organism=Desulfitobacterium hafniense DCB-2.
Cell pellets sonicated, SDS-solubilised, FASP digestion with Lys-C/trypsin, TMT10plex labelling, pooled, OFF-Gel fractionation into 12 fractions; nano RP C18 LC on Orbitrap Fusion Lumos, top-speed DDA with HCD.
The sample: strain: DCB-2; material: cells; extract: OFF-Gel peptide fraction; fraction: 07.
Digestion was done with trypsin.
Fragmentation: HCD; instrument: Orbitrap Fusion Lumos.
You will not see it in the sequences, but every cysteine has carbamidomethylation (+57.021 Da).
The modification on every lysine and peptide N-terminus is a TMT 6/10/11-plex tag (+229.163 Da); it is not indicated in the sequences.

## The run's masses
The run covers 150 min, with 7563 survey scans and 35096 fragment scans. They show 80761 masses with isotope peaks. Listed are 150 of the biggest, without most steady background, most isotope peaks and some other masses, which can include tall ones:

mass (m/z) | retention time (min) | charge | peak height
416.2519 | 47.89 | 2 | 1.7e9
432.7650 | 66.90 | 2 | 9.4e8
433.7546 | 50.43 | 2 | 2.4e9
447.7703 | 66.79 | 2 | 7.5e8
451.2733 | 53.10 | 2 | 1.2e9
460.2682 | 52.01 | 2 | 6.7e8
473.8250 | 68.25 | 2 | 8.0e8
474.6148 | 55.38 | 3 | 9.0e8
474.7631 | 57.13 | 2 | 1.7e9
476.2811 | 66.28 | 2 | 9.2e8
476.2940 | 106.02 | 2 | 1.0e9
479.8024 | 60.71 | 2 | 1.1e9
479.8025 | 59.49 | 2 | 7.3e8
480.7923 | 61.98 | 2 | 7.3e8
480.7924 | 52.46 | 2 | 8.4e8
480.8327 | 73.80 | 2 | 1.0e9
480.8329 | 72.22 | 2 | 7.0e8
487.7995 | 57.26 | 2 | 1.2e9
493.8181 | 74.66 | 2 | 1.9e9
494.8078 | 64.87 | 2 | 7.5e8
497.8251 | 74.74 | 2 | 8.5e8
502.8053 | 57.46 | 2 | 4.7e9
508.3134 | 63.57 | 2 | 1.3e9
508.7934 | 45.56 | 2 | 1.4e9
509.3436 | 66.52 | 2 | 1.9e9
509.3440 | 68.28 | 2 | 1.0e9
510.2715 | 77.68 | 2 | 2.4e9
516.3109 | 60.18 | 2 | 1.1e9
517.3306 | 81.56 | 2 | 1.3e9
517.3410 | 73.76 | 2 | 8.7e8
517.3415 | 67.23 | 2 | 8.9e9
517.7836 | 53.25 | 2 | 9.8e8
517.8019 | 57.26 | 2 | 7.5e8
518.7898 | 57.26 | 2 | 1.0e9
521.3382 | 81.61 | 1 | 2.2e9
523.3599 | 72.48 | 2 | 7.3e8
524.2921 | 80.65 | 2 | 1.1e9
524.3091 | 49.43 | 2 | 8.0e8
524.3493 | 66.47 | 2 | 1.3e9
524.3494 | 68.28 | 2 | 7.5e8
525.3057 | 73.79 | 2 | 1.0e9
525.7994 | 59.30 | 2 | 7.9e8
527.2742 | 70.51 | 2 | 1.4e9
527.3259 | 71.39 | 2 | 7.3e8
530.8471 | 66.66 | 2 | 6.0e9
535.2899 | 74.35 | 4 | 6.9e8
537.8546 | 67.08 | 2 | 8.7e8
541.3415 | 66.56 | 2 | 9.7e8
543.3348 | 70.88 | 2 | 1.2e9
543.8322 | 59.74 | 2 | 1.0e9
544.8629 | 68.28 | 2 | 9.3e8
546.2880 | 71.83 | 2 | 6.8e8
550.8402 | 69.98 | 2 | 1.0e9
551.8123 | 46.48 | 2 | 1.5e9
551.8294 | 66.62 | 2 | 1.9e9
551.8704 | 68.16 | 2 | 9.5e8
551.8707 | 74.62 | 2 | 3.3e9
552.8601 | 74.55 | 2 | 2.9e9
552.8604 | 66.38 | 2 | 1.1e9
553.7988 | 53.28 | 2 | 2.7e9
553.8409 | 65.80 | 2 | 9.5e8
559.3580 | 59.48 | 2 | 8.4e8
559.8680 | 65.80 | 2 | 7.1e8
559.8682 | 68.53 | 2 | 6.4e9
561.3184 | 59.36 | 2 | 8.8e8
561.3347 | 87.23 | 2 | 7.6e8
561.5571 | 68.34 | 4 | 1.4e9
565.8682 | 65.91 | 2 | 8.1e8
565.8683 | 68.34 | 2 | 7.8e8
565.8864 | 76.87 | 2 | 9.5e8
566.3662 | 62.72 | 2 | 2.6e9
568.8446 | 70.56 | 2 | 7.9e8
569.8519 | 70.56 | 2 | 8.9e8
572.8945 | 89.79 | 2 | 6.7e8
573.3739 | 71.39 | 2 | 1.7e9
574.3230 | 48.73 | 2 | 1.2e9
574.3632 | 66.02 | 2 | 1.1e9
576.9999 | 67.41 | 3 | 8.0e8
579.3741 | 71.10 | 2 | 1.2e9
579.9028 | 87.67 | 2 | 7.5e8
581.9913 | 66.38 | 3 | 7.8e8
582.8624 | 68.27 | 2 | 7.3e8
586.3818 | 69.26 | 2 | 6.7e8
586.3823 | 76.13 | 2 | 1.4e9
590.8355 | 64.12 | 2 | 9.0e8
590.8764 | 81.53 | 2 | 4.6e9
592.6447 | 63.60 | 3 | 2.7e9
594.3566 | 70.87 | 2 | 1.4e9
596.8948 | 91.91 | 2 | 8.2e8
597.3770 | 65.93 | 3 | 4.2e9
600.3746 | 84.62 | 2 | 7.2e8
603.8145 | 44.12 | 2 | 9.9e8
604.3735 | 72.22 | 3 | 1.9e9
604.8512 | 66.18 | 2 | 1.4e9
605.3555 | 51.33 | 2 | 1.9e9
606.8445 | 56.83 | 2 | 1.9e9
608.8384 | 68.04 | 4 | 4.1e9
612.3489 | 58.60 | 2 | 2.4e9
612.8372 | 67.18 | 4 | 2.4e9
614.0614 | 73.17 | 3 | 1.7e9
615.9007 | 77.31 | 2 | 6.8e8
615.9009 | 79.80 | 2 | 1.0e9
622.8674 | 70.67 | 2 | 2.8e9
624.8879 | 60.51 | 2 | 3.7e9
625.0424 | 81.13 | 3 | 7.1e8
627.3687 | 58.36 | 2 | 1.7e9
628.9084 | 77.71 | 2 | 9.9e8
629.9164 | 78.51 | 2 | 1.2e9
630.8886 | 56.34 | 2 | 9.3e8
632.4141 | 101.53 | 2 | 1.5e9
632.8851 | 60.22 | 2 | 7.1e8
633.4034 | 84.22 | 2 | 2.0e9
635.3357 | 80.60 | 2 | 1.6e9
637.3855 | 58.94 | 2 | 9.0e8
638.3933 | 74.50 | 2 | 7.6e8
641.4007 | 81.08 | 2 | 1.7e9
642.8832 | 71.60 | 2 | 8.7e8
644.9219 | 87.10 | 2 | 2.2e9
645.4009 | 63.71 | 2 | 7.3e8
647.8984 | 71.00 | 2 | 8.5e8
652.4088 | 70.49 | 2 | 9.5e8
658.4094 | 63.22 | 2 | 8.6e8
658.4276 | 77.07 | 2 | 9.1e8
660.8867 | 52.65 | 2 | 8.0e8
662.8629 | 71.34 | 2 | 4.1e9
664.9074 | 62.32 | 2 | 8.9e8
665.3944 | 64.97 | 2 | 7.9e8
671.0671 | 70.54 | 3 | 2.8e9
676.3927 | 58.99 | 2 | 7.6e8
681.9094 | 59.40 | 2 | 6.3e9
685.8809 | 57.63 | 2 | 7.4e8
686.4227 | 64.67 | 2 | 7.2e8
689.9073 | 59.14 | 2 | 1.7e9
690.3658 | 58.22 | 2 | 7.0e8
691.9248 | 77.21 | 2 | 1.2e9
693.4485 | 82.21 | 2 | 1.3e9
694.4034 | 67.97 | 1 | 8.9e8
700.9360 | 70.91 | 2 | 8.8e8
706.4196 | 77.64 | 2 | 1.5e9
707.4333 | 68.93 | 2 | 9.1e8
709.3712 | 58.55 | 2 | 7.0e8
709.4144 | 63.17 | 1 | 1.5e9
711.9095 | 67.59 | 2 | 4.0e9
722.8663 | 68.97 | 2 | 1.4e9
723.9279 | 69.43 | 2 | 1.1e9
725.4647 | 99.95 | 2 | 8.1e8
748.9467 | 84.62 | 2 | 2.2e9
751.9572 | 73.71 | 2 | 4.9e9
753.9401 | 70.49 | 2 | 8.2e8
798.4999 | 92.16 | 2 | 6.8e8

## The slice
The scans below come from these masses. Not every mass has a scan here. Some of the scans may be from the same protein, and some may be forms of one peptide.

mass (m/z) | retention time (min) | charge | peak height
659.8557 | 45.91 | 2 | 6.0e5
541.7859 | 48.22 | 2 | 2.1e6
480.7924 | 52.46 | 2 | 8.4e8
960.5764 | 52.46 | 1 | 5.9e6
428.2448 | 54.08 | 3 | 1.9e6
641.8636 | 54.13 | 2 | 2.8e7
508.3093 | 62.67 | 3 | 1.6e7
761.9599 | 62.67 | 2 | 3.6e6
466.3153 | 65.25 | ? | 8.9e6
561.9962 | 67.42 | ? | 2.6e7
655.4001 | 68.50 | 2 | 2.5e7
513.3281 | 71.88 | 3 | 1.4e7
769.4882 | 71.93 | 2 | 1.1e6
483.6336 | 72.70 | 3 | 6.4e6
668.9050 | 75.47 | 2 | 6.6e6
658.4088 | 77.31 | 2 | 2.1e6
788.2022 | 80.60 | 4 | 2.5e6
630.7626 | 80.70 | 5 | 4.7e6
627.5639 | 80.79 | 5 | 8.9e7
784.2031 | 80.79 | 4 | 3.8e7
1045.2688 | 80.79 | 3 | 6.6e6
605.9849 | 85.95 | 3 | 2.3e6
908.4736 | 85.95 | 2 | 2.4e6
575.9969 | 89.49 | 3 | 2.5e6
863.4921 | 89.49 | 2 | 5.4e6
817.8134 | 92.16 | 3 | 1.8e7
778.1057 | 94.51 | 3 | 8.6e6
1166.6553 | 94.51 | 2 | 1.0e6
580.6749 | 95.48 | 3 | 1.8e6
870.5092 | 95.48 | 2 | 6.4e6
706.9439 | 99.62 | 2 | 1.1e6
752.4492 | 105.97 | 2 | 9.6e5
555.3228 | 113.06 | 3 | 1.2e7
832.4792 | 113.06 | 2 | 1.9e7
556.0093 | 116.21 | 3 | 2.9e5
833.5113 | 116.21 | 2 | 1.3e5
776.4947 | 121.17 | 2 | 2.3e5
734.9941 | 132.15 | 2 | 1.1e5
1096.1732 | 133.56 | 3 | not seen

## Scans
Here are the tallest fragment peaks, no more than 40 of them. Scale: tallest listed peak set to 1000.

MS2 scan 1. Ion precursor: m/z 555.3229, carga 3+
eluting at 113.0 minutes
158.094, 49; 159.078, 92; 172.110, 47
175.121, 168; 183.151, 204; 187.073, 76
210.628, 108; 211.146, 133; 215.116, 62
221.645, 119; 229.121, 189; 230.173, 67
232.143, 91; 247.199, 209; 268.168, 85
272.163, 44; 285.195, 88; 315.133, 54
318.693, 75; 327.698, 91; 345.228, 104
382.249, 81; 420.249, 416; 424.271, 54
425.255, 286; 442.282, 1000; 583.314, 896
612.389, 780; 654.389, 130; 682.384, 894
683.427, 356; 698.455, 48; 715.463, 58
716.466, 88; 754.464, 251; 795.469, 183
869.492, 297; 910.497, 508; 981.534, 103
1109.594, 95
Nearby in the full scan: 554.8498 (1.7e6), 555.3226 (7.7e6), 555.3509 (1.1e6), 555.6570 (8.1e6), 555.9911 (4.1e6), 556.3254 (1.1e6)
Sequence: W[+3.9949]YVIDAAGLPLGR - highly likely, 90%
From: Large ribosomal subunit protein uL13 (rplM, B8FW04)
Assigned peaks: 442.282: y4+; 583.314: b2+; 682.384: b3+; 612.389: y6+; 910.497: b5+; 420.249: b1+; 683.427: y7+; 869.492: y9+; 425.255: y4-NH3+; 754.464: y8+; 183.151: int LP-CO; 229.121: int ID; 795.469: b4+; 175.121: y1+; 211.146: int LP; 654.389: a3+; 221.645: y4++; 345.228: y3+; 981.534: b6+; 1109.594: b8+; 159.078: int DA-CO; 232.143: y2+; 268.168: int GLP; 187.073: int DA; 230.173: whole tag; 215.116: y2-NH3+; 424.271: y4-H2O+; 315.133: int DAAG; 158.094: y1-NH3+

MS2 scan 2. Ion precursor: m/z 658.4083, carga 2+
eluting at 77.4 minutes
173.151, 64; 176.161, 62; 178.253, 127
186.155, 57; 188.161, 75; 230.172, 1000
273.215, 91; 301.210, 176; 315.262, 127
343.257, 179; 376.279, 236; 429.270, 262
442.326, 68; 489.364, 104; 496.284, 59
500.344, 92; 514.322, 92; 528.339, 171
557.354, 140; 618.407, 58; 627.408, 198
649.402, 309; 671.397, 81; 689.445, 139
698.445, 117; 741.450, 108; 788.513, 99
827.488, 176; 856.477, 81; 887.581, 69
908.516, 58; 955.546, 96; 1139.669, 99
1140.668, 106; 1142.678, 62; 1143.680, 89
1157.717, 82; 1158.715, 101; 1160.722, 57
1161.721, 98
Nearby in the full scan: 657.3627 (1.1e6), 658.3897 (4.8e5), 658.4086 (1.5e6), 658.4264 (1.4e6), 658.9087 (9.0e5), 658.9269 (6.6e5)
Sequence: VEGRLRQAR at M+2 - less likely, 25%
From: GCN5-related N-acetyltransferase (Dhaf_2807, B8FXB2), if the peptide is right
Assigned peaks: 230.172: whole tag; 1140.668: b8+ M+1; 1139.669: b8+; 671.397: b4+

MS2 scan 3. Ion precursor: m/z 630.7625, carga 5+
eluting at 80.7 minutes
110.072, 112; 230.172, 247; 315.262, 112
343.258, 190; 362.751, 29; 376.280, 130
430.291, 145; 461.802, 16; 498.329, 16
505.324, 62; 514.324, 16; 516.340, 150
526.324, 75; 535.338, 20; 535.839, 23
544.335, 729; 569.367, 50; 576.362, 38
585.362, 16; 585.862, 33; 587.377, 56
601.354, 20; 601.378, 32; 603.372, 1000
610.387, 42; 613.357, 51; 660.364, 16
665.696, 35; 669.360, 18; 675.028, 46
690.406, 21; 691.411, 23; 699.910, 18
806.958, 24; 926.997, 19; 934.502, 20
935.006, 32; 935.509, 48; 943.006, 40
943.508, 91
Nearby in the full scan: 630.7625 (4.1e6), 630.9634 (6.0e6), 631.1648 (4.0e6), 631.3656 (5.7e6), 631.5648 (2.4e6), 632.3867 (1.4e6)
Sequence: unidentified

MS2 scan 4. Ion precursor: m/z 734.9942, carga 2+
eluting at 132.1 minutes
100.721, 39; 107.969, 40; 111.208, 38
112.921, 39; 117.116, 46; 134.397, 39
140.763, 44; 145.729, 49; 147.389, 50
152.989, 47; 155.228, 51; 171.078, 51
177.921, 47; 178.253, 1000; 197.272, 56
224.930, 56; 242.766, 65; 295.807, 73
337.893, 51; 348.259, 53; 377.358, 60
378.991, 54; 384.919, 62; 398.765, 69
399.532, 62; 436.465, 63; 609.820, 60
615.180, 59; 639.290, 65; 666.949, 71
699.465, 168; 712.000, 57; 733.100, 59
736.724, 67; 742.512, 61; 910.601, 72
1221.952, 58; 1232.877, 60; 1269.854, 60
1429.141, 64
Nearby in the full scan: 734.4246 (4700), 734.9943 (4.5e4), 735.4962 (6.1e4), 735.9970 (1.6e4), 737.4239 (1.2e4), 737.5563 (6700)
Sequence: unknown

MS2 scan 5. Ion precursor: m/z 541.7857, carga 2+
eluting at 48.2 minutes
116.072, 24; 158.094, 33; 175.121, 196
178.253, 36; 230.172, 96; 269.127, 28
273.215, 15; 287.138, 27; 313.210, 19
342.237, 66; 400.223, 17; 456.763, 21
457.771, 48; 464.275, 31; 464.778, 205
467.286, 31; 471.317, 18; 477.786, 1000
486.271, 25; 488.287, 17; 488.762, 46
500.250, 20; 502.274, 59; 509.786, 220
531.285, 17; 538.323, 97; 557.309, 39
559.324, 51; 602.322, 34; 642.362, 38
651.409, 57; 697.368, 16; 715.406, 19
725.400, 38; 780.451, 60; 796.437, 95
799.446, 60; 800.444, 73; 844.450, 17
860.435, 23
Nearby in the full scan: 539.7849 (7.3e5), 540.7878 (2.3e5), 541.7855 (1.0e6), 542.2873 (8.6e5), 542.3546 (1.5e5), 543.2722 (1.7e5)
Sequence: M[+15.9949]M[+15.9949]AALER - highly likely, 90%
From: Transcriptional regulator, LysR family (Dhaf_0616, B8FV36)
Assigned peaks: 175.121: y1+; 230.172: whole tag; 559.324: y5+; 642.362: y6-CH4SO+; 158.094: y1-NH3+; 287.138: y2-NH3+; 844.450: b6-CH4SO+; 488.287: y4+; 400.223: y3-NH3+

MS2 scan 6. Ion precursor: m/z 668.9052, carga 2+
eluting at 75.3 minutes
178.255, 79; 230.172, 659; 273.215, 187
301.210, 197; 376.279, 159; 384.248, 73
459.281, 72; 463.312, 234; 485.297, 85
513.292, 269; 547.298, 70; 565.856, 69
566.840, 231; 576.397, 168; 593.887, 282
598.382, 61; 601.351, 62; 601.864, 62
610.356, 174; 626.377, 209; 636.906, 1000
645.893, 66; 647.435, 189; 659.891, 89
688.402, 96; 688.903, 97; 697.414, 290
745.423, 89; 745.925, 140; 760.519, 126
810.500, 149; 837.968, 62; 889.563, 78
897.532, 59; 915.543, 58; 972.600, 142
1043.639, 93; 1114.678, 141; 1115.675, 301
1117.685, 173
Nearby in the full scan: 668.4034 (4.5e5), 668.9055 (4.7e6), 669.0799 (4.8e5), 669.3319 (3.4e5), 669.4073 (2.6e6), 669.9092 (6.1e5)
Sequence: AM[+15.9949]ELALSK - almost certain, 99%
From: Flagellar hook-associated protein 2 (Dhaf_4166, B8FTT2)
Assigned peaks: 636.906: p-CH4SO++; 230.172: whole tag; 697.414: b5-CH4SO+; 513.292: b3-CH4SO+; 463.312: y2+; 626.377: b4-CH4SO+; 301.210: b1+; 647.435: y4+; 273.215: a1+; 576.397: y3+; 376.279: y1+; 810.500: b6-CH4SO+; 972.600: y7-CH4SO+; 760.519: y5+; 889.563: y6+; 384.248: b2-CH4SO+; 897.532: b7-CH4SO+

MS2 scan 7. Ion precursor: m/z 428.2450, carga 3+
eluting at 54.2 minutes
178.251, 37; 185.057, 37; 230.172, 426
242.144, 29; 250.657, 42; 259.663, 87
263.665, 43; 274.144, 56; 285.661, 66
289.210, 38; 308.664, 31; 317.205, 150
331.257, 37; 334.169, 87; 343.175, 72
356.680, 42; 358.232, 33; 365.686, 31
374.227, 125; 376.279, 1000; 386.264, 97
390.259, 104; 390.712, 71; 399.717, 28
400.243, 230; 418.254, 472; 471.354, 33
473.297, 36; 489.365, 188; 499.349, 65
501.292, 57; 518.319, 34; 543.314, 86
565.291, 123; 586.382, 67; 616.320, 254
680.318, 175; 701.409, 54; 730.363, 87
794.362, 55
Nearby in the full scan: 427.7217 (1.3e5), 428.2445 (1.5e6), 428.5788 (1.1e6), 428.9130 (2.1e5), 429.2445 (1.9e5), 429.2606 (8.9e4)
Sequence: STM[+15.9949]DNIK - almost certain, 99%
From: Flagellar hook-associated protein 2 (Dhaf_4166, B8FTT2)
Assigned peaks: 376.279: y1+; 418.254: b2+; 230.172: whole tag; 616.320: b4-CH4SO+; 400.243: b2-H2O+; 489.365: y2+; 680.318: b4+; 317.205: b1+; 565.291: b3+; 390.259: a2+; 730.363: b5-CH4SO+; 586.382: y3-NH3+; 501.292: b3-CH4SO+; 794.362: b5+; 701.409: y4-NH3+; 289.210: a1+; 471.354: y2-H2O+

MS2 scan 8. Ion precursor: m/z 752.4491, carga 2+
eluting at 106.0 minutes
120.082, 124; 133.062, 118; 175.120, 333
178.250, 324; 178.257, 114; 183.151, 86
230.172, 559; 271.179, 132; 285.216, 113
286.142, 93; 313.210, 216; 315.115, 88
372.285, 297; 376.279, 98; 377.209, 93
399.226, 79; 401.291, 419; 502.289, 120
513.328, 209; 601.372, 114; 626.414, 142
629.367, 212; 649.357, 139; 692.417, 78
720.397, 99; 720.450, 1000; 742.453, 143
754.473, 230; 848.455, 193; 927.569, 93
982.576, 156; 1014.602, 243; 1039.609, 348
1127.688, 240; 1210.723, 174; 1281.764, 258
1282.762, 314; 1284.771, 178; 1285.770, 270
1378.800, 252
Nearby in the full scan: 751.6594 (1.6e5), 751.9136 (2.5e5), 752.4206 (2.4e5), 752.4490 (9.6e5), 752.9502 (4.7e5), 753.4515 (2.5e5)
Sequence: M[+15.9949]ISLQIGDIIR - almost certain, 99%
From: DUF951 domain-containing protein (Dhaf_4938, B8G0J6)
Assigned peaks: 720.450: p-CH4SO++; 230.172: whole tag; 401.291: y3+; 1039.609: b8-CH4SO+; 175.120: y1+; 1014.602: y9+; 1127.688: y10+; 754.473: b5-CH4SO+; 513.328: b3-CH4SO+; 626.414: b4-CH4SO+; 271.179: y2-NH3+; 377.209: b1+; 927.569: y8+

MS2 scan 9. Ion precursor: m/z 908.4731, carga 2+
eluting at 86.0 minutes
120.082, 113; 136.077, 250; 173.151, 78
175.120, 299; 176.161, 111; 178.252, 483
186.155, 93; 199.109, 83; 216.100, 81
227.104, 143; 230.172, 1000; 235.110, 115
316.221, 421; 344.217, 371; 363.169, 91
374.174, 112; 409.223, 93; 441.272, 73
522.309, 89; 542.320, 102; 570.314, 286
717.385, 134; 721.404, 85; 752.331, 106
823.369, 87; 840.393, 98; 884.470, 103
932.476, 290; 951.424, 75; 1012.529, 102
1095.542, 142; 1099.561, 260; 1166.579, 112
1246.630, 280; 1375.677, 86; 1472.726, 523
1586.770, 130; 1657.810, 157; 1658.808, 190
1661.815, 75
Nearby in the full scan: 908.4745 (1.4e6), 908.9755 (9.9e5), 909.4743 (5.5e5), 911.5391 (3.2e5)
Sequence: NPEFSQYAQIYAR - almost certain, 99%
From: Radical SAM domain protein (Dhaf_2925, B8FYM5)
Assigned peaks: 230.172: whole tag; 1472.726: y12+; 316.221: a1+; 344.217: b1+; 175.120: y1+; 932.476: b6+; 570.314: b3+; 1246.630: y10+; 1099.561: y9+; 136.077: imm(Y); 227.104: int PE; 1095.542: b7+; 717.385: b4+; 235.110: int FS; 120.082: imm(F); 374.174: int PEF; 1166.579: b8+; 752.331: int PEFSQY; 884.470: y7+; 1012.529: y8+; 542.320: a3+; 409.223: y3+; 363.169: int FSQ; 522.309: y4+; 1375.677: y11+; 721.404: y6+; 199.109: int PE-CO; 216.100: int SQ; 441.272: b2+

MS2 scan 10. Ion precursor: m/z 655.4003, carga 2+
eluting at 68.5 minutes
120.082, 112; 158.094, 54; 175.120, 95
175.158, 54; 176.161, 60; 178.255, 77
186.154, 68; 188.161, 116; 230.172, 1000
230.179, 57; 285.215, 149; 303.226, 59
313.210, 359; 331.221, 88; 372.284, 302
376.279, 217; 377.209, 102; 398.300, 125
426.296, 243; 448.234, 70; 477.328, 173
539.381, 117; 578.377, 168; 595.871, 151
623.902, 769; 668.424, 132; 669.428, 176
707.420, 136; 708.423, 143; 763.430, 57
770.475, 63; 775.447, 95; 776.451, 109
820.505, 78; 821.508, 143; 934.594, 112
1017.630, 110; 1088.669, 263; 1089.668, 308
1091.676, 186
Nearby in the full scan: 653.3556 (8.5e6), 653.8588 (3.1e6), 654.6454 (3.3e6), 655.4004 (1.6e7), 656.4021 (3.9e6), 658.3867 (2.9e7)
Sequence: M[+15.9949]IIETTK - highly likely, 90%
From: Radical SAM domain protein (Dhaf_2925, B8FYM5)
Assigned peaks: 230.172: whole tag; 426.296: b2-CH4SO+; 376.279: y1+; 477.328: y2+; 578.377: y3+; 707.420: y4+; 668.424: b4-CH4SO+; 539.381: b3-CH4SO+; 377.209: b1+; 820.505: y5+

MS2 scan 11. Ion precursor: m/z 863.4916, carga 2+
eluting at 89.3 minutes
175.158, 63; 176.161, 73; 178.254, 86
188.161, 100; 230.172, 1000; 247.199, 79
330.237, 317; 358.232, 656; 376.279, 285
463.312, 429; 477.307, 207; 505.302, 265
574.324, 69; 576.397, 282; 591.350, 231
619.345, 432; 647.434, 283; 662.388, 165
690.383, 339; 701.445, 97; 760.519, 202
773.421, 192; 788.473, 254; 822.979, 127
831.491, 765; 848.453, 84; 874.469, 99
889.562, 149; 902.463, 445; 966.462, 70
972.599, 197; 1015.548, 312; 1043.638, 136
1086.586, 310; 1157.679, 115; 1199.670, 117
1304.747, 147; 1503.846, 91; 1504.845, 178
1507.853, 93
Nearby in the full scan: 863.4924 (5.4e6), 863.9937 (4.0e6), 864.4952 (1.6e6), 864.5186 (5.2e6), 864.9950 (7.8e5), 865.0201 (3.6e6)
Against scan 6, this peptide measures about 389.17 Da heavier. Recurring here: that scan's y1+, y2+, y3+, y4+, y5+ and y6+. Moved by the same mass: scan 6's b1+ to 690.383 (b4+ here).
Sequence: QFNAM[+15.9949]ELALSK - almost certain, 99%
From: Flagellar hook-associated protein 2 (Dhaf_4166, B8FTT2)
Assigned peaks: 230.172: whole tag; 831.491: p-CH4SO++; 358.232: b1+; 902.463: b6-CH4SO+; 619.345: b3+; 463.312: y2+; 690.383: b4+; 330.237: a1+; 1015.548: b7-CH4SO+; 1086.586: b8-CH4SO+; 376.279: y1+; 647.434: y4+; 576.397: y3+; 505.302: b2+; 591.350: a3+; 477.307: a2+; 760.519: y5+; 972.599: y7-CH4SO+; 773.421: b5-CH4SO+; 662.388: a4+; 889.562: y6+; 1304.747: y10-CH4SO+; 1043.638: y8-CH4SO+; 1199.670: b9-CH4SO+; 1157.679: y9-CH4SO+; 966.462: b6+

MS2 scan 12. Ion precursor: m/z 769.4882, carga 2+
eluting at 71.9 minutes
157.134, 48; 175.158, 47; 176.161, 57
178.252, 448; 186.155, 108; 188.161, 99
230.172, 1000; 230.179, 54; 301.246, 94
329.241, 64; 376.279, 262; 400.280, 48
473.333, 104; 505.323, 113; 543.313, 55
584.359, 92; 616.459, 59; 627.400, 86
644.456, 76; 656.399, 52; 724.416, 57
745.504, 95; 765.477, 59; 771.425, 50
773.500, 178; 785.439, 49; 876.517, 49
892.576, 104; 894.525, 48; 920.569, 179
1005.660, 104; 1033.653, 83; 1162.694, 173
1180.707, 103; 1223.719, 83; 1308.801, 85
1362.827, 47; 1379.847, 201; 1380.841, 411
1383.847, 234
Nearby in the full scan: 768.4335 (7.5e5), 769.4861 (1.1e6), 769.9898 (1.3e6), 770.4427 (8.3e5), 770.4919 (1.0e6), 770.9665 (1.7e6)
Sequence: GKEFLEK - almost certain, 98%
From: Flagellar hook-associated protein 2 (Dhaf_4166, B8FTT2)
Assigned peaks: 230.172: whole tag; 376.279: y1+; 920.569: b4+; 773.500: b3+; 1162.694: b6+; 505.323: y2+; 1005.660: a5+; 892.576: a4+; 745.504: a3+; 1033.653: b5+; 644.456: b2+; 765.477: y4+; 616.459: a2+; 876.517: y5-H2O+; 894.525: y5+

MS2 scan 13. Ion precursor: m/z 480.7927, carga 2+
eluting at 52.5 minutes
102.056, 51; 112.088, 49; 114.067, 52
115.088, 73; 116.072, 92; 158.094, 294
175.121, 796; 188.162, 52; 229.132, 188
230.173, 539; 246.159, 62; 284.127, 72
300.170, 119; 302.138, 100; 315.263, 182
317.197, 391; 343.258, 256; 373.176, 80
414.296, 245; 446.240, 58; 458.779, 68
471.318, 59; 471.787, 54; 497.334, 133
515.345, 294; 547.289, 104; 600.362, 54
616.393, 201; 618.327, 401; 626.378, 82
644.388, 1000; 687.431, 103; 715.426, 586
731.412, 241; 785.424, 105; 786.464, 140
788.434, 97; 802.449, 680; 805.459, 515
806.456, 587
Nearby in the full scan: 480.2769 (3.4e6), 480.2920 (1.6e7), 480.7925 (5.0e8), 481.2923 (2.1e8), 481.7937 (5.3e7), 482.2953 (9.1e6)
Sequence: LATEAAR - almost certain, 99%
From: Large ribosomal subunit protein uL13 (rplM, B8FW04)
Assigned peaks: 644.388: b4+; 175.121: y1+; 715.426: b5+; 230.173: whole tag; 618.327: y6+; 317.197: y3+; 515.345: b3+; 158.094: y1-NH3+; 343.258: b1+; 414.296: b2+; 616.393: a4+; 229.132: y2-NH3+; 315.263: a1+; 786.464: b6+; 497.334: b3-H2O+; 300.170: y3-NH3+; 547.289: y5+; 687.431: a5+; 302.138: int ATE; 626.378: b4-H2O+; 373.176: int ATEA; 284.127: int ATE-H2O; 246.159: y2+; 446.240: y4+; 471.787: p-H2O++; 102.056: imm(E); 112.088: imm(R-NH3)

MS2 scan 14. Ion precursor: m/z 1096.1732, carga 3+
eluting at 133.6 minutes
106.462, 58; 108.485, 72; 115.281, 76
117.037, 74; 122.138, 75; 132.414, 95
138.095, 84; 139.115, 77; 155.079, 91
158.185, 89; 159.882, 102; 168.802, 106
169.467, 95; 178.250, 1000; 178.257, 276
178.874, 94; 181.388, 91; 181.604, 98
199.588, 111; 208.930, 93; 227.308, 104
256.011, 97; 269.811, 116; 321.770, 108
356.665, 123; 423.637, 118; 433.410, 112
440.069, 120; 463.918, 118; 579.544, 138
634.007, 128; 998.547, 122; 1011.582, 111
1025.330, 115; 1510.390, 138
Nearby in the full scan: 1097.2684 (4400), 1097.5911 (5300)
Sequence: unassigned

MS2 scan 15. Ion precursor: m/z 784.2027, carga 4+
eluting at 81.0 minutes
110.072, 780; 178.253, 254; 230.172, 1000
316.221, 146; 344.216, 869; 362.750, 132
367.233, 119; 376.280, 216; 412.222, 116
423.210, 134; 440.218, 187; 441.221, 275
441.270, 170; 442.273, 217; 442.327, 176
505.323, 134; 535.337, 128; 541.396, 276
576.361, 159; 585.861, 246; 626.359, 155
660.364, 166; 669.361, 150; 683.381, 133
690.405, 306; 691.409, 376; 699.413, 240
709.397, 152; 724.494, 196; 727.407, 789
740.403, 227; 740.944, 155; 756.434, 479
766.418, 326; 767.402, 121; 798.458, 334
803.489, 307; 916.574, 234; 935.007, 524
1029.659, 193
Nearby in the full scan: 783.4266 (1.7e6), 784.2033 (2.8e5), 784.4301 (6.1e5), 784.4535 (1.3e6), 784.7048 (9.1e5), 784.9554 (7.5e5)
Sequence: HKPTFTPNVDTGDHVIIINAEK - almost certain, 99%
From: Large ribosomal subunit protein uL13 (rplM, B8FW04)
Assigned peaks: 230.172: whole tag; 110.072: imm(H); 935.007: b13++; 691.409: b8++; 798.458: b10++; 803.489: y5+; 690.405: y4+; 585.861: b6++; 916.574: y6+; 376.280: y1+; 724.494: b2+; 1029.659: y7+; 576.361: y3+; 740.944: b9++; 669.361: b14+++; 505.323: y2+; 362.750: b2++; 535.337: b5++; 367.233: b1+; 412.222: int TPNV

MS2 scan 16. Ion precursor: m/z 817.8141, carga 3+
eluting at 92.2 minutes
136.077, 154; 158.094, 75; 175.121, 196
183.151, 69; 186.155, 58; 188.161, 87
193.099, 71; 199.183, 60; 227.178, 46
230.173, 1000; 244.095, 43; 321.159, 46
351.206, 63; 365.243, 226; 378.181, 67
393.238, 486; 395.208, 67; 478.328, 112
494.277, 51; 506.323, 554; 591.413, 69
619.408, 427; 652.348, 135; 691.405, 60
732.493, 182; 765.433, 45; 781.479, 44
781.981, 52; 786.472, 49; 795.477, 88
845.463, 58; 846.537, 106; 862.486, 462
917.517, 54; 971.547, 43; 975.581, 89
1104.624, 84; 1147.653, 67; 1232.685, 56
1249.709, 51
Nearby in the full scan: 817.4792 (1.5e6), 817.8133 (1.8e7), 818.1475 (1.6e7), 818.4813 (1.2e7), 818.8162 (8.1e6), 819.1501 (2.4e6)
Sequence: YLILNEEQKPIGTVGYR - almost certain, 99%
From: GCN5-related N-acetyltransferase (Dhaf_2807, B8FXB2)
Assigned peaks: 230.173: whole tag; 506.323: b2+; 393.238: b1+; 862.486: y8+; 619.408: b3+; 365.243: a1+; 175.121: y1+; 732.493: b4+; 136.077: imm(Y); 652.348: y6+; 478.328: a2+; 846.537: b5+; 975.581: b6+; 795.477: b9++; 1104.624: b7+; 158.094: y1-NH3+; 591.413: a3+; 395.208: y3+; 378.181: y3-NH3+; 199.183: int LI-CO; 845.463: y8-NH3+; 1232.685: b8+; 494.277: y4+; 786.472: b9-H2O++; 321.159: y2-NH3+; 227.178: int LI; 765.433: y7+; 244.095: int NE

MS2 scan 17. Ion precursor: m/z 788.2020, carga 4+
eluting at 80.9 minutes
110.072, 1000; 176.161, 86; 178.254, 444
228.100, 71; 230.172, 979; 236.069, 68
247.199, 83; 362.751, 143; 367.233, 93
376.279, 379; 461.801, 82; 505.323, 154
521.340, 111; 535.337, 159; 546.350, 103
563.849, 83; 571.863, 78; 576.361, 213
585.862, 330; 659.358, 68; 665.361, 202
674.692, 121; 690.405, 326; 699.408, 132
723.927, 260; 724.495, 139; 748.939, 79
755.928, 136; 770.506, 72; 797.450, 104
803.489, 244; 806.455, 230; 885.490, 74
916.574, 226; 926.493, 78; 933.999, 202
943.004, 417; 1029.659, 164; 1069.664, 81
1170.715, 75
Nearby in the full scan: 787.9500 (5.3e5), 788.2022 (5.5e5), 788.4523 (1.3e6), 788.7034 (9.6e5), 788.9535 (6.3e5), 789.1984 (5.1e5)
Against scan 15, the neutral mass is about 16.00 Da heavier. The peaks in common include scan 15's b6++, y1+, y2+, y3+, y4+, y5+, y6+ and y7+. Shifted by that mass, divided by the ion's charge: that scan's b8++ to 699.408, b9++ to 748.939, b10++ to 806.455, b13++ to 943.004, b14+++ to 674.692.
Sequence: HKPTFTP[+15.9949]NVDTGDHVIIINAEK - more likely than not, 75%
From: Large ribosomal subunit protein uL13 (rplM, B8FW04), if the peptide is right
Assigned peaks: 110.072: imm(H); 230.172: whole tag; 943.004: b13++; 376.279: y1+; 585.862: b6++; 690.405: y4+; 803.489: y5+; 806.455: b10++; 916.574: y6+; 576.361: y3+; 933.999: b13-H2O++; 1029.659: y7+; 535.337: b5++; 505.323: y2+; 362.751: b2++; 724.495: b2+; 699.408: b8++; 674.692: b14+++; 797.450: b10-H2O++; 367.233: b1+; 461.801: b4++; 1069.664: b5+; 748.939: b9++; 1170.715: b6+; 885.490: b12++; 228.100: int P[+15.9949]N

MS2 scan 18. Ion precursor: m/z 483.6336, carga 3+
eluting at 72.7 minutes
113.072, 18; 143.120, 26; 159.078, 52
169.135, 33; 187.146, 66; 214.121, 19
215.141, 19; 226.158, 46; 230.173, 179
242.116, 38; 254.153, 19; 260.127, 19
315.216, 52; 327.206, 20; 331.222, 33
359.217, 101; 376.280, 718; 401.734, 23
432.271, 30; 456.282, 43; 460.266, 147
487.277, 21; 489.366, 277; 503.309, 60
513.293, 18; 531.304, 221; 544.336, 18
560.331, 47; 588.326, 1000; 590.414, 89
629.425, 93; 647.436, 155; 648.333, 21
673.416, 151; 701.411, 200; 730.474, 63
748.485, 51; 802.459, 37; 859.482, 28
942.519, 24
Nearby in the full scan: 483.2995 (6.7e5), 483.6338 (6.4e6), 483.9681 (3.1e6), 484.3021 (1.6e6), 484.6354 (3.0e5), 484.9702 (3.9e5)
Sequence: ETAGITGTIK - about even, 55%; else ETAGLTGTIK - about even, 40%
From: Flagellar hook-associated protein 2 (Dhaf_4166, B8FTT2)
Assigned peaks for the leading candidate: 588.326: b4+; 376.280: y1+; 489.366: y2+; 531.304: b3+; 701.411: b5+; 230.173: whole tag; 647.436: y4+; 673.416: a5+; 460.266: b2+; 359.217: b1+; 629.425: y4-H2O+; 590.414: y3+; 187.146: int IT-CO; 730.474: y5-H2O+; 503.309: a3+; 159.078: int TG; 315.216: y4-H2O++; 748.485: y5+; 560.331: a4+; 242.116: int TGT-H2O; 802.459: b6+; 331.222: a1+; 432.271: a2+; 859.482: b7+; 942.519: b8-H2O+; 215.141: int IT; 260.127: int TGT; 513.293: b3-H2O+

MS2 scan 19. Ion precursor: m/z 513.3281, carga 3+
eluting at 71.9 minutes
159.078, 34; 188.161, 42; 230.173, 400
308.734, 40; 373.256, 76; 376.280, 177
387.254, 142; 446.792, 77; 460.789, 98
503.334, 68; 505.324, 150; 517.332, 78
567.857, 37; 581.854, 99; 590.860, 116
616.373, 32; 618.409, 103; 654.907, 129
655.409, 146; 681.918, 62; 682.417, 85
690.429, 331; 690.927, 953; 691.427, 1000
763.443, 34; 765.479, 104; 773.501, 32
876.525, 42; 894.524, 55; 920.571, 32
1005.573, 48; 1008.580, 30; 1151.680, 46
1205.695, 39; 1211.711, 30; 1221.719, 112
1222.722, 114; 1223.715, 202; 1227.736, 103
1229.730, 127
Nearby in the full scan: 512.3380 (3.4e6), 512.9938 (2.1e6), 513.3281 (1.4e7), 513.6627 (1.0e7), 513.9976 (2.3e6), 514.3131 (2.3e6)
The same neutral mass as scan 12, at another charge and at about the same time. Recurring here: that scan's b3+, b4+, y1+, y2+, y4+ and y5+.
Sequence: GKEFLEK - almost certain, 99%
From: Flagellar hook-associated protein 2 (Dhaf_4166, B8FTT2)
Assigned peaks: 230.173: whole tag; 376.280: y1+; 505.324: y2+; 387.254: b3++; 765.479: y4+; 618.409: y3+; 581.854: b6++; 460.789: b4++; 517.332: b5++; 894.524: y5+; 920.571: b4+; 773.501: b3+

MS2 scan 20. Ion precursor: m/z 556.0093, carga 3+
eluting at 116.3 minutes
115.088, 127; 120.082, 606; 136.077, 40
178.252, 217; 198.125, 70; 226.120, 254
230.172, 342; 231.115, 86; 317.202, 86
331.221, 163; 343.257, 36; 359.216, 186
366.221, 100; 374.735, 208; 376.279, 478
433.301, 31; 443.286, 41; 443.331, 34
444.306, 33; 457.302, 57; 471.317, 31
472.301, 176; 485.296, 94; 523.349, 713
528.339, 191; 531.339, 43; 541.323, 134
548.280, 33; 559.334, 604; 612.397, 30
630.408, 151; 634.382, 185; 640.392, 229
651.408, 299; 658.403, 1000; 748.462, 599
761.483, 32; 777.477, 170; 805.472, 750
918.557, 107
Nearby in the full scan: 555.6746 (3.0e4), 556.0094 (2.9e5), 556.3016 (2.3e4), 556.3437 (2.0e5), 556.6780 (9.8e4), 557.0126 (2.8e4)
Sequence: ELSVFLPQFK - almost certain, 99%
From: Putative sigma54 specific transcriptional regulator (Dhaf_1966, B8FR91)
Assigned peaks: 658.403: b4+; 805.472: b5+; 523.349: y2+; 120.082: imm(F); 559.334: b3+; 748.462: y4+; 376.279: y1+; 230.172: whole tag; 651.408: y3+; 226.120: int PQ; 640.392: b4-H2O+; 374.735: y4++; 359.216: b1+; 634.382: y3-NH3+; 472.301: b2+; 777.477: a5+; 331.221: a1+; 630.408: a4+; 541.323: b3-H2O+; 918.557: b6+; 366.221: y4-NH3++; 198.125: int PQ-CO; 531.339: a3+; 444.306: a2+

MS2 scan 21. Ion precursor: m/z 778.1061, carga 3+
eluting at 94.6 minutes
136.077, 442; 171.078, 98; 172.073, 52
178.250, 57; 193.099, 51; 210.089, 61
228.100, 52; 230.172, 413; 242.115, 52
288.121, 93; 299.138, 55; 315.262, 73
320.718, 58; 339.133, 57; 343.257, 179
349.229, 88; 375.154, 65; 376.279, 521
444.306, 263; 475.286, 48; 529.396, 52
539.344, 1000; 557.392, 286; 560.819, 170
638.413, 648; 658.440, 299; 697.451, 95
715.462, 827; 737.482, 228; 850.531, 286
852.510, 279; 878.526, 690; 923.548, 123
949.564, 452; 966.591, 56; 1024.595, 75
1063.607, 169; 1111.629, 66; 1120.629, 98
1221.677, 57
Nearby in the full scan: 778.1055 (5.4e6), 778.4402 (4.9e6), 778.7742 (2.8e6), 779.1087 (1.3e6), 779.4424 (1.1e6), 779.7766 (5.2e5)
Sequence: ITITGYANGTSTADVVYK - almost certain, 99%
From: Prepilin-type N-terminal cleavage/methylation domain-containing protein (Dhaf_3556, B8FQB3)
Assigned peaks: 539.344: y2+; 715.462: b5+; 878.526: b6+; 638.413: y3+; 376.279: y1+; 949.564: b7+; 136.077: imm(Y); 230.172: whole tag; 658.440: b4+; 557.392: b3+; 850.531: a6+; 852.510: y5+; 444.306: b2+; 737.482: y4+; 343.257: b1+; 1063.607: b8+; 923.548: y6+; 1120.629: b9+; 697.451: b5-H2O+; 288.121: int TAD; 1024.595: y7+; 315.262: a1+; 1111.629: y8+; 375.154: int STAD; 1221.677: b10+; 172.073: int NG; 529.396: a3+

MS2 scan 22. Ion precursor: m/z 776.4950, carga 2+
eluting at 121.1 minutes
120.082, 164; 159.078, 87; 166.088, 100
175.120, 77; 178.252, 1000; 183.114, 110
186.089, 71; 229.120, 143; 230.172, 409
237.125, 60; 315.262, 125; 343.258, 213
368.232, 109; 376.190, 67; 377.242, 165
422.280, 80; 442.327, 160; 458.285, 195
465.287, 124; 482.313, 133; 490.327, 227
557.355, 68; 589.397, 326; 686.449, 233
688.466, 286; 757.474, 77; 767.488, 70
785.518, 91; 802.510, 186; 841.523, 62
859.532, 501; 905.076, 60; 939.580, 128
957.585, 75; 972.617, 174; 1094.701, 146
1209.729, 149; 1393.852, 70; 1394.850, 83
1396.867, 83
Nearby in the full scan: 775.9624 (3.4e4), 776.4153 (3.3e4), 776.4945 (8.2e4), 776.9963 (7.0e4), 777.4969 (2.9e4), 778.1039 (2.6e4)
Sequence: IDVLSLSIPPLR - highly likely, 95%
From: Putative sigma54 specific transcriptional regulator (Dhaf_1966, B8FR91)
Assigned peaks: 230.172: whole tag; 343.258: b1+; 458.285: b2+; 1209.729: y11+; 1094.701: y10+; 482.313: y4+; 939.580: b7-H2O+; 315.262: a1+; 465.287: y4-NH3+; 368.232: y3-NH3+; 175.120: y1+; 757.474: b5+; 957.585: b7+; 767.488: p-H2O++; 557.355: b3+

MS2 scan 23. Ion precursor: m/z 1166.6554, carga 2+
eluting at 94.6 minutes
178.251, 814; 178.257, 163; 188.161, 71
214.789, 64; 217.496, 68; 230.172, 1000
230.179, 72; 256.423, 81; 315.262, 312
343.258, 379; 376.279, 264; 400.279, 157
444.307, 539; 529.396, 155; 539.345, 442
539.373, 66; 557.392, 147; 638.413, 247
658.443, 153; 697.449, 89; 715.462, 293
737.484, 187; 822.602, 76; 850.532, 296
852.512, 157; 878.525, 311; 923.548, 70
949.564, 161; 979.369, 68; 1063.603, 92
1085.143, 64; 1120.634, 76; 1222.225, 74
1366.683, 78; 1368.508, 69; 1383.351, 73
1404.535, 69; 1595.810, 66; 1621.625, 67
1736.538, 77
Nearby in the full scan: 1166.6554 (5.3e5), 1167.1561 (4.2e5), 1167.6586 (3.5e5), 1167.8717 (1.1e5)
Same neutral mass as scan 21, in a different charge state and at about the same time. Recurring here: that scan's b8+, b9+, y1+, y2+, y3+, y4+, y5+ and y6+.
Sequence: ITITGYANGTSTADVVYK - almost certain, 99%
From: Prepilin-type N-terminal cleavage/methylation domain-containing protein (Dhaf_3556, B8FQB3)
Assigned peaks: 230.172: whole tag; 444.307: b2+; 539.345: y2+; 343.258: b1+; 315.262: a1+; 878.525: b6+; 850.532: a6+; 715.462: b5+; 376.279: y1+; 638.413: y3+; 737.484: y4+; 949.564: b7+; 852.512: y5+; 529.396: a3+; 658.443: b4+; 557.392: b3+; 1063.603: b8+; 697.449: b5-H2O+; 1120.634: b9+; 923.548: y6+

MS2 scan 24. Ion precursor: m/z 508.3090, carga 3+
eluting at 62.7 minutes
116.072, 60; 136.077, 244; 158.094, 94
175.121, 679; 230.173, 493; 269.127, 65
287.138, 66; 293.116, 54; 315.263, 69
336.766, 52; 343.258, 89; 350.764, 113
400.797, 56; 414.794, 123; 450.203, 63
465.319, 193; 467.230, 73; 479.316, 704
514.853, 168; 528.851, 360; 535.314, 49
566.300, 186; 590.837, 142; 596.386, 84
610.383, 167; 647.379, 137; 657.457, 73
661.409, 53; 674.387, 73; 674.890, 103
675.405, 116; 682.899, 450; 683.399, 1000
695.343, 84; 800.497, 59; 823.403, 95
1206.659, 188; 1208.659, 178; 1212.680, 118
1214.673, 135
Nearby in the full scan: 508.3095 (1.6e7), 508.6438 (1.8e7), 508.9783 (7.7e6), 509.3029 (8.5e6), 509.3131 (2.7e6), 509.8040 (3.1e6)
Sequence: LKQEVYER - almost certain, 99%
From: Radical SAM domain protein (Dhaf_2925, B8FYM5)
Assigned peaks: 479.316: b4++; 175.121: y1+; 230.173: whole tag; 528.851: b5++; 136.077: imm(Y); 566.300: y4+; 610.383: b6++; 590.837: y7++; 414.794: b3++; 350.764: b2++; 823.403: y6+; 158.094: y1-NH3+; 343.258: b1+; 695.343: y5+; 467.230: y3+; 315.263: a1+; 287.138: y2-NH3+; 450.203: y3-NH3+; 293.116: int YE

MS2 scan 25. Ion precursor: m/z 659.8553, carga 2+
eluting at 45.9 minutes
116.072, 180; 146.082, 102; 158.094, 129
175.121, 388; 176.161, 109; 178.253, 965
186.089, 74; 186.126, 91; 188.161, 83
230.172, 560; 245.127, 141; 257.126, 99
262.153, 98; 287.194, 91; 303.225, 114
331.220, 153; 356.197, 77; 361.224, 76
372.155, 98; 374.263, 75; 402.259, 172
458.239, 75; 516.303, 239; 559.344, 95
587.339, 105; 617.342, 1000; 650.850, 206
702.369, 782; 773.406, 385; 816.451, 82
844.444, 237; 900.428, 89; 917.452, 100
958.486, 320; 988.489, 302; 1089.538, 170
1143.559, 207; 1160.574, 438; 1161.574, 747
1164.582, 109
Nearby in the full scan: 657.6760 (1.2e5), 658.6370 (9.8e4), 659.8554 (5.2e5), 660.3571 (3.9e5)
Sequence: TANADAANVSR - almost certain, 99%
From: Flagellar hook-associated protein 2 (Dhaf_4166, B8FTT2)
Assigned peaks: 617.342: y6+; 702.369: b5+; 230.172: whole tag; 175.121: y1+; 773.406: b6+; 958.486: b8+; 988.489: y10+; 516.303: b3+; 844.444: b7+; 650.850: p-H2O++; 402.259: b2+; 331.220: b1+; 245.127: y2-NH3+; 158.094: y1-NH3+; 303.225: a1+; 587.339: b4+; 917.452: y9+; 257.126: int ANA; 372.155: int ANAD; 262.153: y2+; 559.344: a4+; 900.428: y9-NH3+; 816.451: a7+; 356.197: int AANV; 361.224: y3+; 374.263: a2+; 458.239: y4-NH3+; 186.089: int AN

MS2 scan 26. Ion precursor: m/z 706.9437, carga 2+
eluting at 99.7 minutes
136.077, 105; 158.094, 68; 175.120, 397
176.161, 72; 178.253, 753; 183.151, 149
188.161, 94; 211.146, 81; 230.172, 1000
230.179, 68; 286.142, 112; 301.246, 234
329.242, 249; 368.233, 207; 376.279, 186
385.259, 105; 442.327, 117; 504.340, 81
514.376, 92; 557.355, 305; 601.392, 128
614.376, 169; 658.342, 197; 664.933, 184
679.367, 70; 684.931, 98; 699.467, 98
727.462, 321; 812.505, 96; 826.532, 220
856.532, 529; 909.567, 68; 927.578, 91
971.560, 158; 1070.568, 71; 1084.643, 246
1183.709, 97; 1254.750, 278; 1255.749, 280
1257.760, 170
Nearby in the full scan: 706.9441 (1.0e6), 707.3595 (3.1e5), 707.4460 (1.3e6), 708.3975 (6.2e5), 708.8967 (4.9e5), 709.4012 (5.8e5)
Sequence: VLDGLVTTPIR - almost certain, 99%
From: Transcriptional regulator, LysR family (Dhaf_0616, B8FV36)
Assigned peaks: 230.172: whole tag; 856.532: y8+; 175.120: y1+; 727.462: b5+; 557.355: b3+; 329.242: b1+; 1084.643: y10+; 301.246: a1+; 826.532: b6+; 368.233: y3-NH3+; 614.376: b4+; 971.560: y9+; 183.151: int PI-CO; 442.327: b2+; 286.142: int LDG; 385.259: y3+; 699.467: a5+; 927.578: b7+; 211.146: int PI; 909.567: b7-H2O+; 158.094: y1-NH3+

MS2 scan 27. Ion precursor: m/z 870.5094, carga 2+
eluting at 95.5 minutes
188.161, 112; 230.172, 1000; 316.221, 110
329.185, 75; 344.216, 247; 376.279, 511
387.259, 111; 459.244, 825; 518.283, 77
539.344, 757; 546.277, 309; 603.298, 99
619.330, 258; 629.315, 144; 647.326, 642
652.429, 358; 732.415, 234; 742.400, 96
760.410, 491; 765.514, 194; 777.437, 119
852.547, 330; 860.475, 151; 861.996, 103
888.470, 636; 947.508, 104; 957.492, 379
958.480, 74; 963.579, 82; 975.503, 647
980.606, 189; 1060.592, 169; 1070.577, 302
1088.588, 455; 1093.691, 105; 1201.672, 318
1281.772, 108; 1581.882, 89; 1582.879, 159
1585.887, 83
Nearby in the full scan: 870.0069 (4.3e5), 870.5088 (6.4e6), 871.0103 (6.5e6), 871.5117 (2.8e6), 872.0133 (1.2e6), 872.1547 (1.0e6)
Sequence: NDSTLQSLIYK - almost certain, 99%
From: Flagellar hook-associated protein 2 (Dhaf_4166, B8FTT2)
Assigned peaks: 230.172: whole tag; 459.244: b2+; 539.344: y2+; 975.503: b7+; 647.326: b4+; 888.470: b6+; 376.279: y1+; 760.410: b5+; 1088.588: b8+; 957.492: b7-H2O+; 652.429: y3+; 852.547: y5+; 1201.672: b9+; 546.277: b3+; 1070.577: b8-H2O+; 619.330: a4+; 344.216: b1+; 732.415: a5+; 765.514: y4+; 980.606: y6+; 1060.592: a8+; 860.475: a6+; 629.315: b4-H2O+; 316.221: a1+; 1281.772: y9+; 1093.691: y7+; 947.508: a7+; 861.996: p-NH3++; 742.400: b5-H2O+; 963.579: y6-NH3+; 518.283: a3+; 329.185: int LQS; 958.480: b7-NH3+

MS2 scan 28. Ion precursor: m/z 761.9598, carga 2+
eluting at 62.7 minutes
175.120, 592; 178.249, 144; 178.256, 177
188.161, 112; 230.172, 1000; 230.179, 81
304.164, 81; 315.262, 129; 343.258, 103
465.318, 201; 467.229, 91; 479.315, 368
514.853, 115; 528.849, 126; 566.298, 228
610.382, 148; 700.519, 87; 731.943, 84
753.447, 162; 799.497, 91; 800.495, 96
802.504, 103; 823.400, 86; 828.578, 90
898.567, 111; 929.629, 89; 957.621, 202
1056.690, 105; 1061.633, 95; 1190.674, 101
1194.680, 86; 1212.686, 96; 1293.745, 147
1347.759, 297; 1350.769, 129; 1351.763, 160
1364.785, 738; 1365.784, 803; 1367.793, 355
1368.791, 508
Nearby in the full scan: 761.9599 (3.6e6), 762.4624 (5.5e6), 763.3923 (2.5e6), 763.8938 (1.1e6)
The same neutral mass as scan 24, in a different charge state and at about the same time. The peaks in common include that scan's b1+, b4++, b5++, b6++, y1+, y3+, y4+ and y6+.
Sequence: LKQEVYER - almost certain, 99%
From: Radical SAM domain protein (Dhaf_2925, B8FYM5)
Assigned peaks: 230.172: whole tag; 175.120: y1+; 479.315: b4++; 566.298: y4+; 957.621: b4+; 753.447: p-NH3++; 610.382: b6++; 315.262: a1+; 528.849: b5++; 1056.690: b5+; 343.258: b1+; 467.229: y3+; 828.578: b3+; 929.629: a4+; 700.519: b2+; 823.400: y6+; 304.164: y2+

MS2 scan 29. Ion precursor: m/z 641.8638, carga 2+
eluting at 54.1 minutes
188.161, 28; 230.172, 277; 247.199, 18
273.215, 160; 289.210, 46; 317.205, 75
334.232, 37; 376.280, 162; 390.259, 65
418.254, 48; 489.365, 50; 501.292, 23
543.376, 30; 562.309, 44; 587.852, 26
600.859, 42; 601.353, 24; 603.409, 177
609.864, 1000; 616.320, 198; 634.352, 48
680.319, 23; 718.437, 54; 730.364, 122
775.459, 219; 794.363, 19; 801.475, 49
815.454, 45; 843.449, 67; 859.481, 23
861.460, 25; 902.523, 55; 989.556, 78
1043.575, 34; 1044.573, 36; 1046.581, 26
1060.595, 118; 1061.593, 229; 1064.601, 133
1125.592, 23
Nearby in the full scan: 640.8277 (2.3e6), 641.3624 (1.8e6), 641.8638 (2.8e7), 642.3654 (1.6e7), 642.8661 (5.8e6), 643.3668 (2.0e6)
Same neutral mass as scan 7, in a different charge state and at about the same time. The peaks in common include that scan's b1+, b2+, b4+, b5+, y1+ and y2+.
Sequence: STM[+15.9949]DNIK - almost certain, 99%
From: Flagellar hook-associated protein 2 (Dhaf_4166, B8FTT2)
Assigned peaks: 609.864: p-CH4SO++; 230.172: whole tag; 616.320: b4-CH4SO+; 603.409: y3+; 376.280: y1+; 730.364: b5-CH4SO+; 317.205: b1+; 843.449: b6-CH4SO+; 390.259: a2+; 902.523: y6-CH4SO+; 718.437: y4+; 489.365: y2+; 801.475: y5-CH4SO+; 418.254: b2+; 289.210: a1+; 680.319: b4+; 501.292: b3-CH4SO+; 794.363: b5+

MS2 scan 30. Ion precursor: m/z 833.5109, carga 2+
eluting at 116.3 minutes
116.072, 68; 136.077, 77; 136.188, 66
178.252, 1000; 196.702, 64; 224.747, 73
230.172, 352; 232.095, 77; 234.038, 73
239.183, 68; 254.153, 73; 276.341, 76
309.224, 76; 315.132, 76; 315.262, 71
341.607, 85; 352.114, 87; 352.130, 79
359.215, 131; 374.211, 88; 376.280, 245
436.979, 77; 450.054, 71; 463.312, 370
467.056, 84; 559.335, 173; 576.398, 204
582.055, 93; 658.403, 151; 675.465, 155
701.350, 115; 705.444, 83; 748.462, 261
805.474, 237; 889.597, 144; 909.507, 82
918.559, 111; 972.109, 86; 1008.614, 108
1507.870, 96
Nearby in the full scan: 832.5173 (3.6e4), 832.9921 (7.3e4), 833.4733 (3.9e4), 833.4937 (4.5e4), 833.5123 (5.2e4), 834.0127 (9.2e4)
The same neutral mass as scan 20, at another charge and at about the same time. The peaks in common include that scan's b1+, b3+, b4+, b5+, b6+, y1+ and y4+.
Sequence: ELSVFLPQFK - almost certain, 99%
From: Putative sigma54 specific transcriptional regulator (Dhaf_1966, B8FR91)
Assigned peaks: 230.172: whole tag; 748.462: y4+; 376.280: y1+; 805.474: b5+; 559.335: b3+; 658.403: b4+; 359.215: b1+; 918.559: b6+; 1008.614: y6+

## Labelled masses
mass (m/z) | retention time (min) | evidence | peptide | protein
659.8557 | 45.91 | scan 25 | TANADAANVSR | Flagellar hook-associated protein 2 (B8FTT2)
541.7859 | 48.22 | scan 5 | M[+15.9949]M[+15.9949]AALER | Transcriptional regulator, LysR family (B8FV36)
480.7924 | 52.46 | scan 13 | LATEAAR | rplM
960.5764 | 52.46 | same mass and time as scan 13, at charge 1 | LATEAAR | rplM
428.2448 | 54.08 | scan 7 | STM[+15.9949]DNIK | Flagellar hook-associated protein 2 (B8FTT2)
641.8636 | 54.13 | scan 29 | STM[+15.9949]DNIK | Flagellar hook-associated protein 2 (B8FTT2)
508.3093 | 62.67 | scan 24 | LKQEVYER | Radical SAM domain protein (B8FYM5)
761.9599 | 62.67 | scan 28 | LKQEVYER | Radical SAM domain protein (B8FYM5)
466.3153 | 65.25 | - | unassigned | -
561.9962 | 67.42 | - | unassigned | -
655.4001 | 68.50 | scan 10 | M[+15.9949]IIETTK | Radical SAM domain protein (B8FYM5)
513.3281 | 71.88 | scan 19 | GKEFLEK | Flagellar hook-associated protein 2 (B8FTT2)
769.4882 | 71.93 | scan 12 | GKEFLEK | Flagellar hook-associated protein 2 (B8FTT2)
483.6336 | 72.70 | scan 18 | ETAGITGTIK (I or L uncertain) | Flagellar hook-associated protein 2 (B8FTT2)
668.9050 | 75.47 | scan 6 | AM[+15.9949]ELALSK | Flagellar hook-associated protein 2 (B8FTT2)
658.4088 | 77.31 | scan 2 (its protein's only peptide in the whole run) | VEGRLRQAR at M+2 (only a guess) | GCN5-related N-acetyltransferase (B8FXB2), if the peptide is right (rests on one peptide)
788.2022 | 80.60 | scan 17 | HKPTFTP[+15.9949]NVDTGDHVIIINAEK (uncertain) | rplM, if the peptide is right
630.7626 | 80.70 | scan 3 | unassigned | -
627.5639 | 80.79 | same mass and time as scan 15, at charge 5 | HKPTFTPNVDTGDHVIIINAEK | rplM
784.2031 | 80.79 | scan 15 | HKPTFTPNVDTGDHVIIINAEK | rplM
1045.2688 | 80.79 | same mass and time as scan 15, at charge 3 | HKPTFTPNVDTGDHVIIINAEK | rplM
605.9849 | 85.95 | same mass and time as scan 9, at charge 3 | NPEFSQYAQIYAR | Radical SAM domain protein (B8FYM5)
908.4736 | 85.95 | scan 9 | NPEFSQYAQIYAR | Radical SAM domain protein (B8FYM5)
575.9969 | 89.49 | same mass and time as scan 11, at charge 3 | QFNAM[+15.9949]ELALSK | Flagellar hook-associated protein 2 (B8FTT2)
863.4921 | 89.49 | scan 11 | QFNAM[+15.9949]ELALSK | Flagellar hook-associated protein 2 (B8FTT2)
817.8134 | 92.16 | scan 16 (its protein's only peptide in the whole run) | YLILNEEQKPIGTVGYR | GCN5-related N-acetyltransferase (B8FXB2) (rests on one peptide)
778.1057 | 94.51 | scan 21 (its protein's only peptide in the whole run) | ITITGYANGTSTADVVYK | Prepilin-type N-terminal cleavage/methylation domain-containing protein (B8FQB3) (rests on one peptide)
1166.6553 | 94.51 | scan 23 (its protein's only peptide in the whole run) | ITITGYANGTSTADVVYK | Prepilin-type N-terminal cleavage/methylation domain-containing protein (B8FQB3) (rests on one peptide)
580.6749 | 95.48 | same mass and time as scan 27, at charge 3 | NDSTLQSLIYK | Flagellar hook-associated protein 2 (B8FTT2)
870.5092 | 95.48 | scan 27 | NDSTLQSLIYK | Flagellar hook-associated protein 2 (B8FTT2)
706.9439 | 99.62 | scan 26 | VLDGLVTTPIR | Transcriptional regulator, LysR family (B8FV36)
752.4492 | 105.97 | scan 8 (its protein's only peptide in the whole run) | M[+15.9949]ISLQIGDIIR | DUF951 domain-containing protein (B8G0J6) (rests on one peptide)
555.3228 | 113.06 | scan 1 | W[+3.9949]YVIDAAGLPLGR | rplM
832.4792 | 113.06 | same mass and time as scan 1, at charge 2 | W[+3.9949]YVIDAAGLPLGR | rplM
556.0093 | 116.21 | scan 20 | ELSVFLPQFK | Putative sigma54 specific transcriptional regulator (B8FR91)
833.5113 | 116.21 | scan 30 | ELSVFLPQFK | Putative sigma54 specific transcriptional regulator (B8FR91)
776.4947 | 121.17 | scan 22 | IDVLSLSIPPLR | Putative sigma54 specific transcriptional regulator (B8FR91)
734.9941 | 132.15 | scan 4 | unassigned | -
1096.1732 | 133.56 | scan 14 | unassigned | -

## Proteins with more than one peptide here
- Scans 1, 13 and 15: 3 peptides of Large ribosomal subunit protein uL13 (rplM, B8FW04). These scans cover residues 15-34 and 40-61 of its 143 residues. Scan 17 may belong here too.
- Scans 5 and 26: 2 peptides of Transcriptional regulator, LysR family (Dhaf_0616, B8FV36). These scans cover residues 35-41 and 260-270 of its 302 residues.
- Scans 6, 7, 11, 12, 18, 19, 25, 27 and 29: 7 peptides of Flagellar hook-associated protein 2 (Dhaf_4166, B8FTT2). These scans cover residues 87-97, 206-212, 343-353, 433-449 and 484-494 of its 510 residues.
- Scans 9, 10, 24 and 28: 3 peptides of Radical SAM domain protein (Dhaf_2925, B8FYM5). These scans cover residues 1-7, 15-27 and 208-215 of its 440 residues.
- Scans 20, 22 and 30: 2 peptides of Putative sigma54 specific transcriptional regulator (Dhaf_1966, B8FR91). These scans cover residues 240-249 and 484-495 of its 628 residues.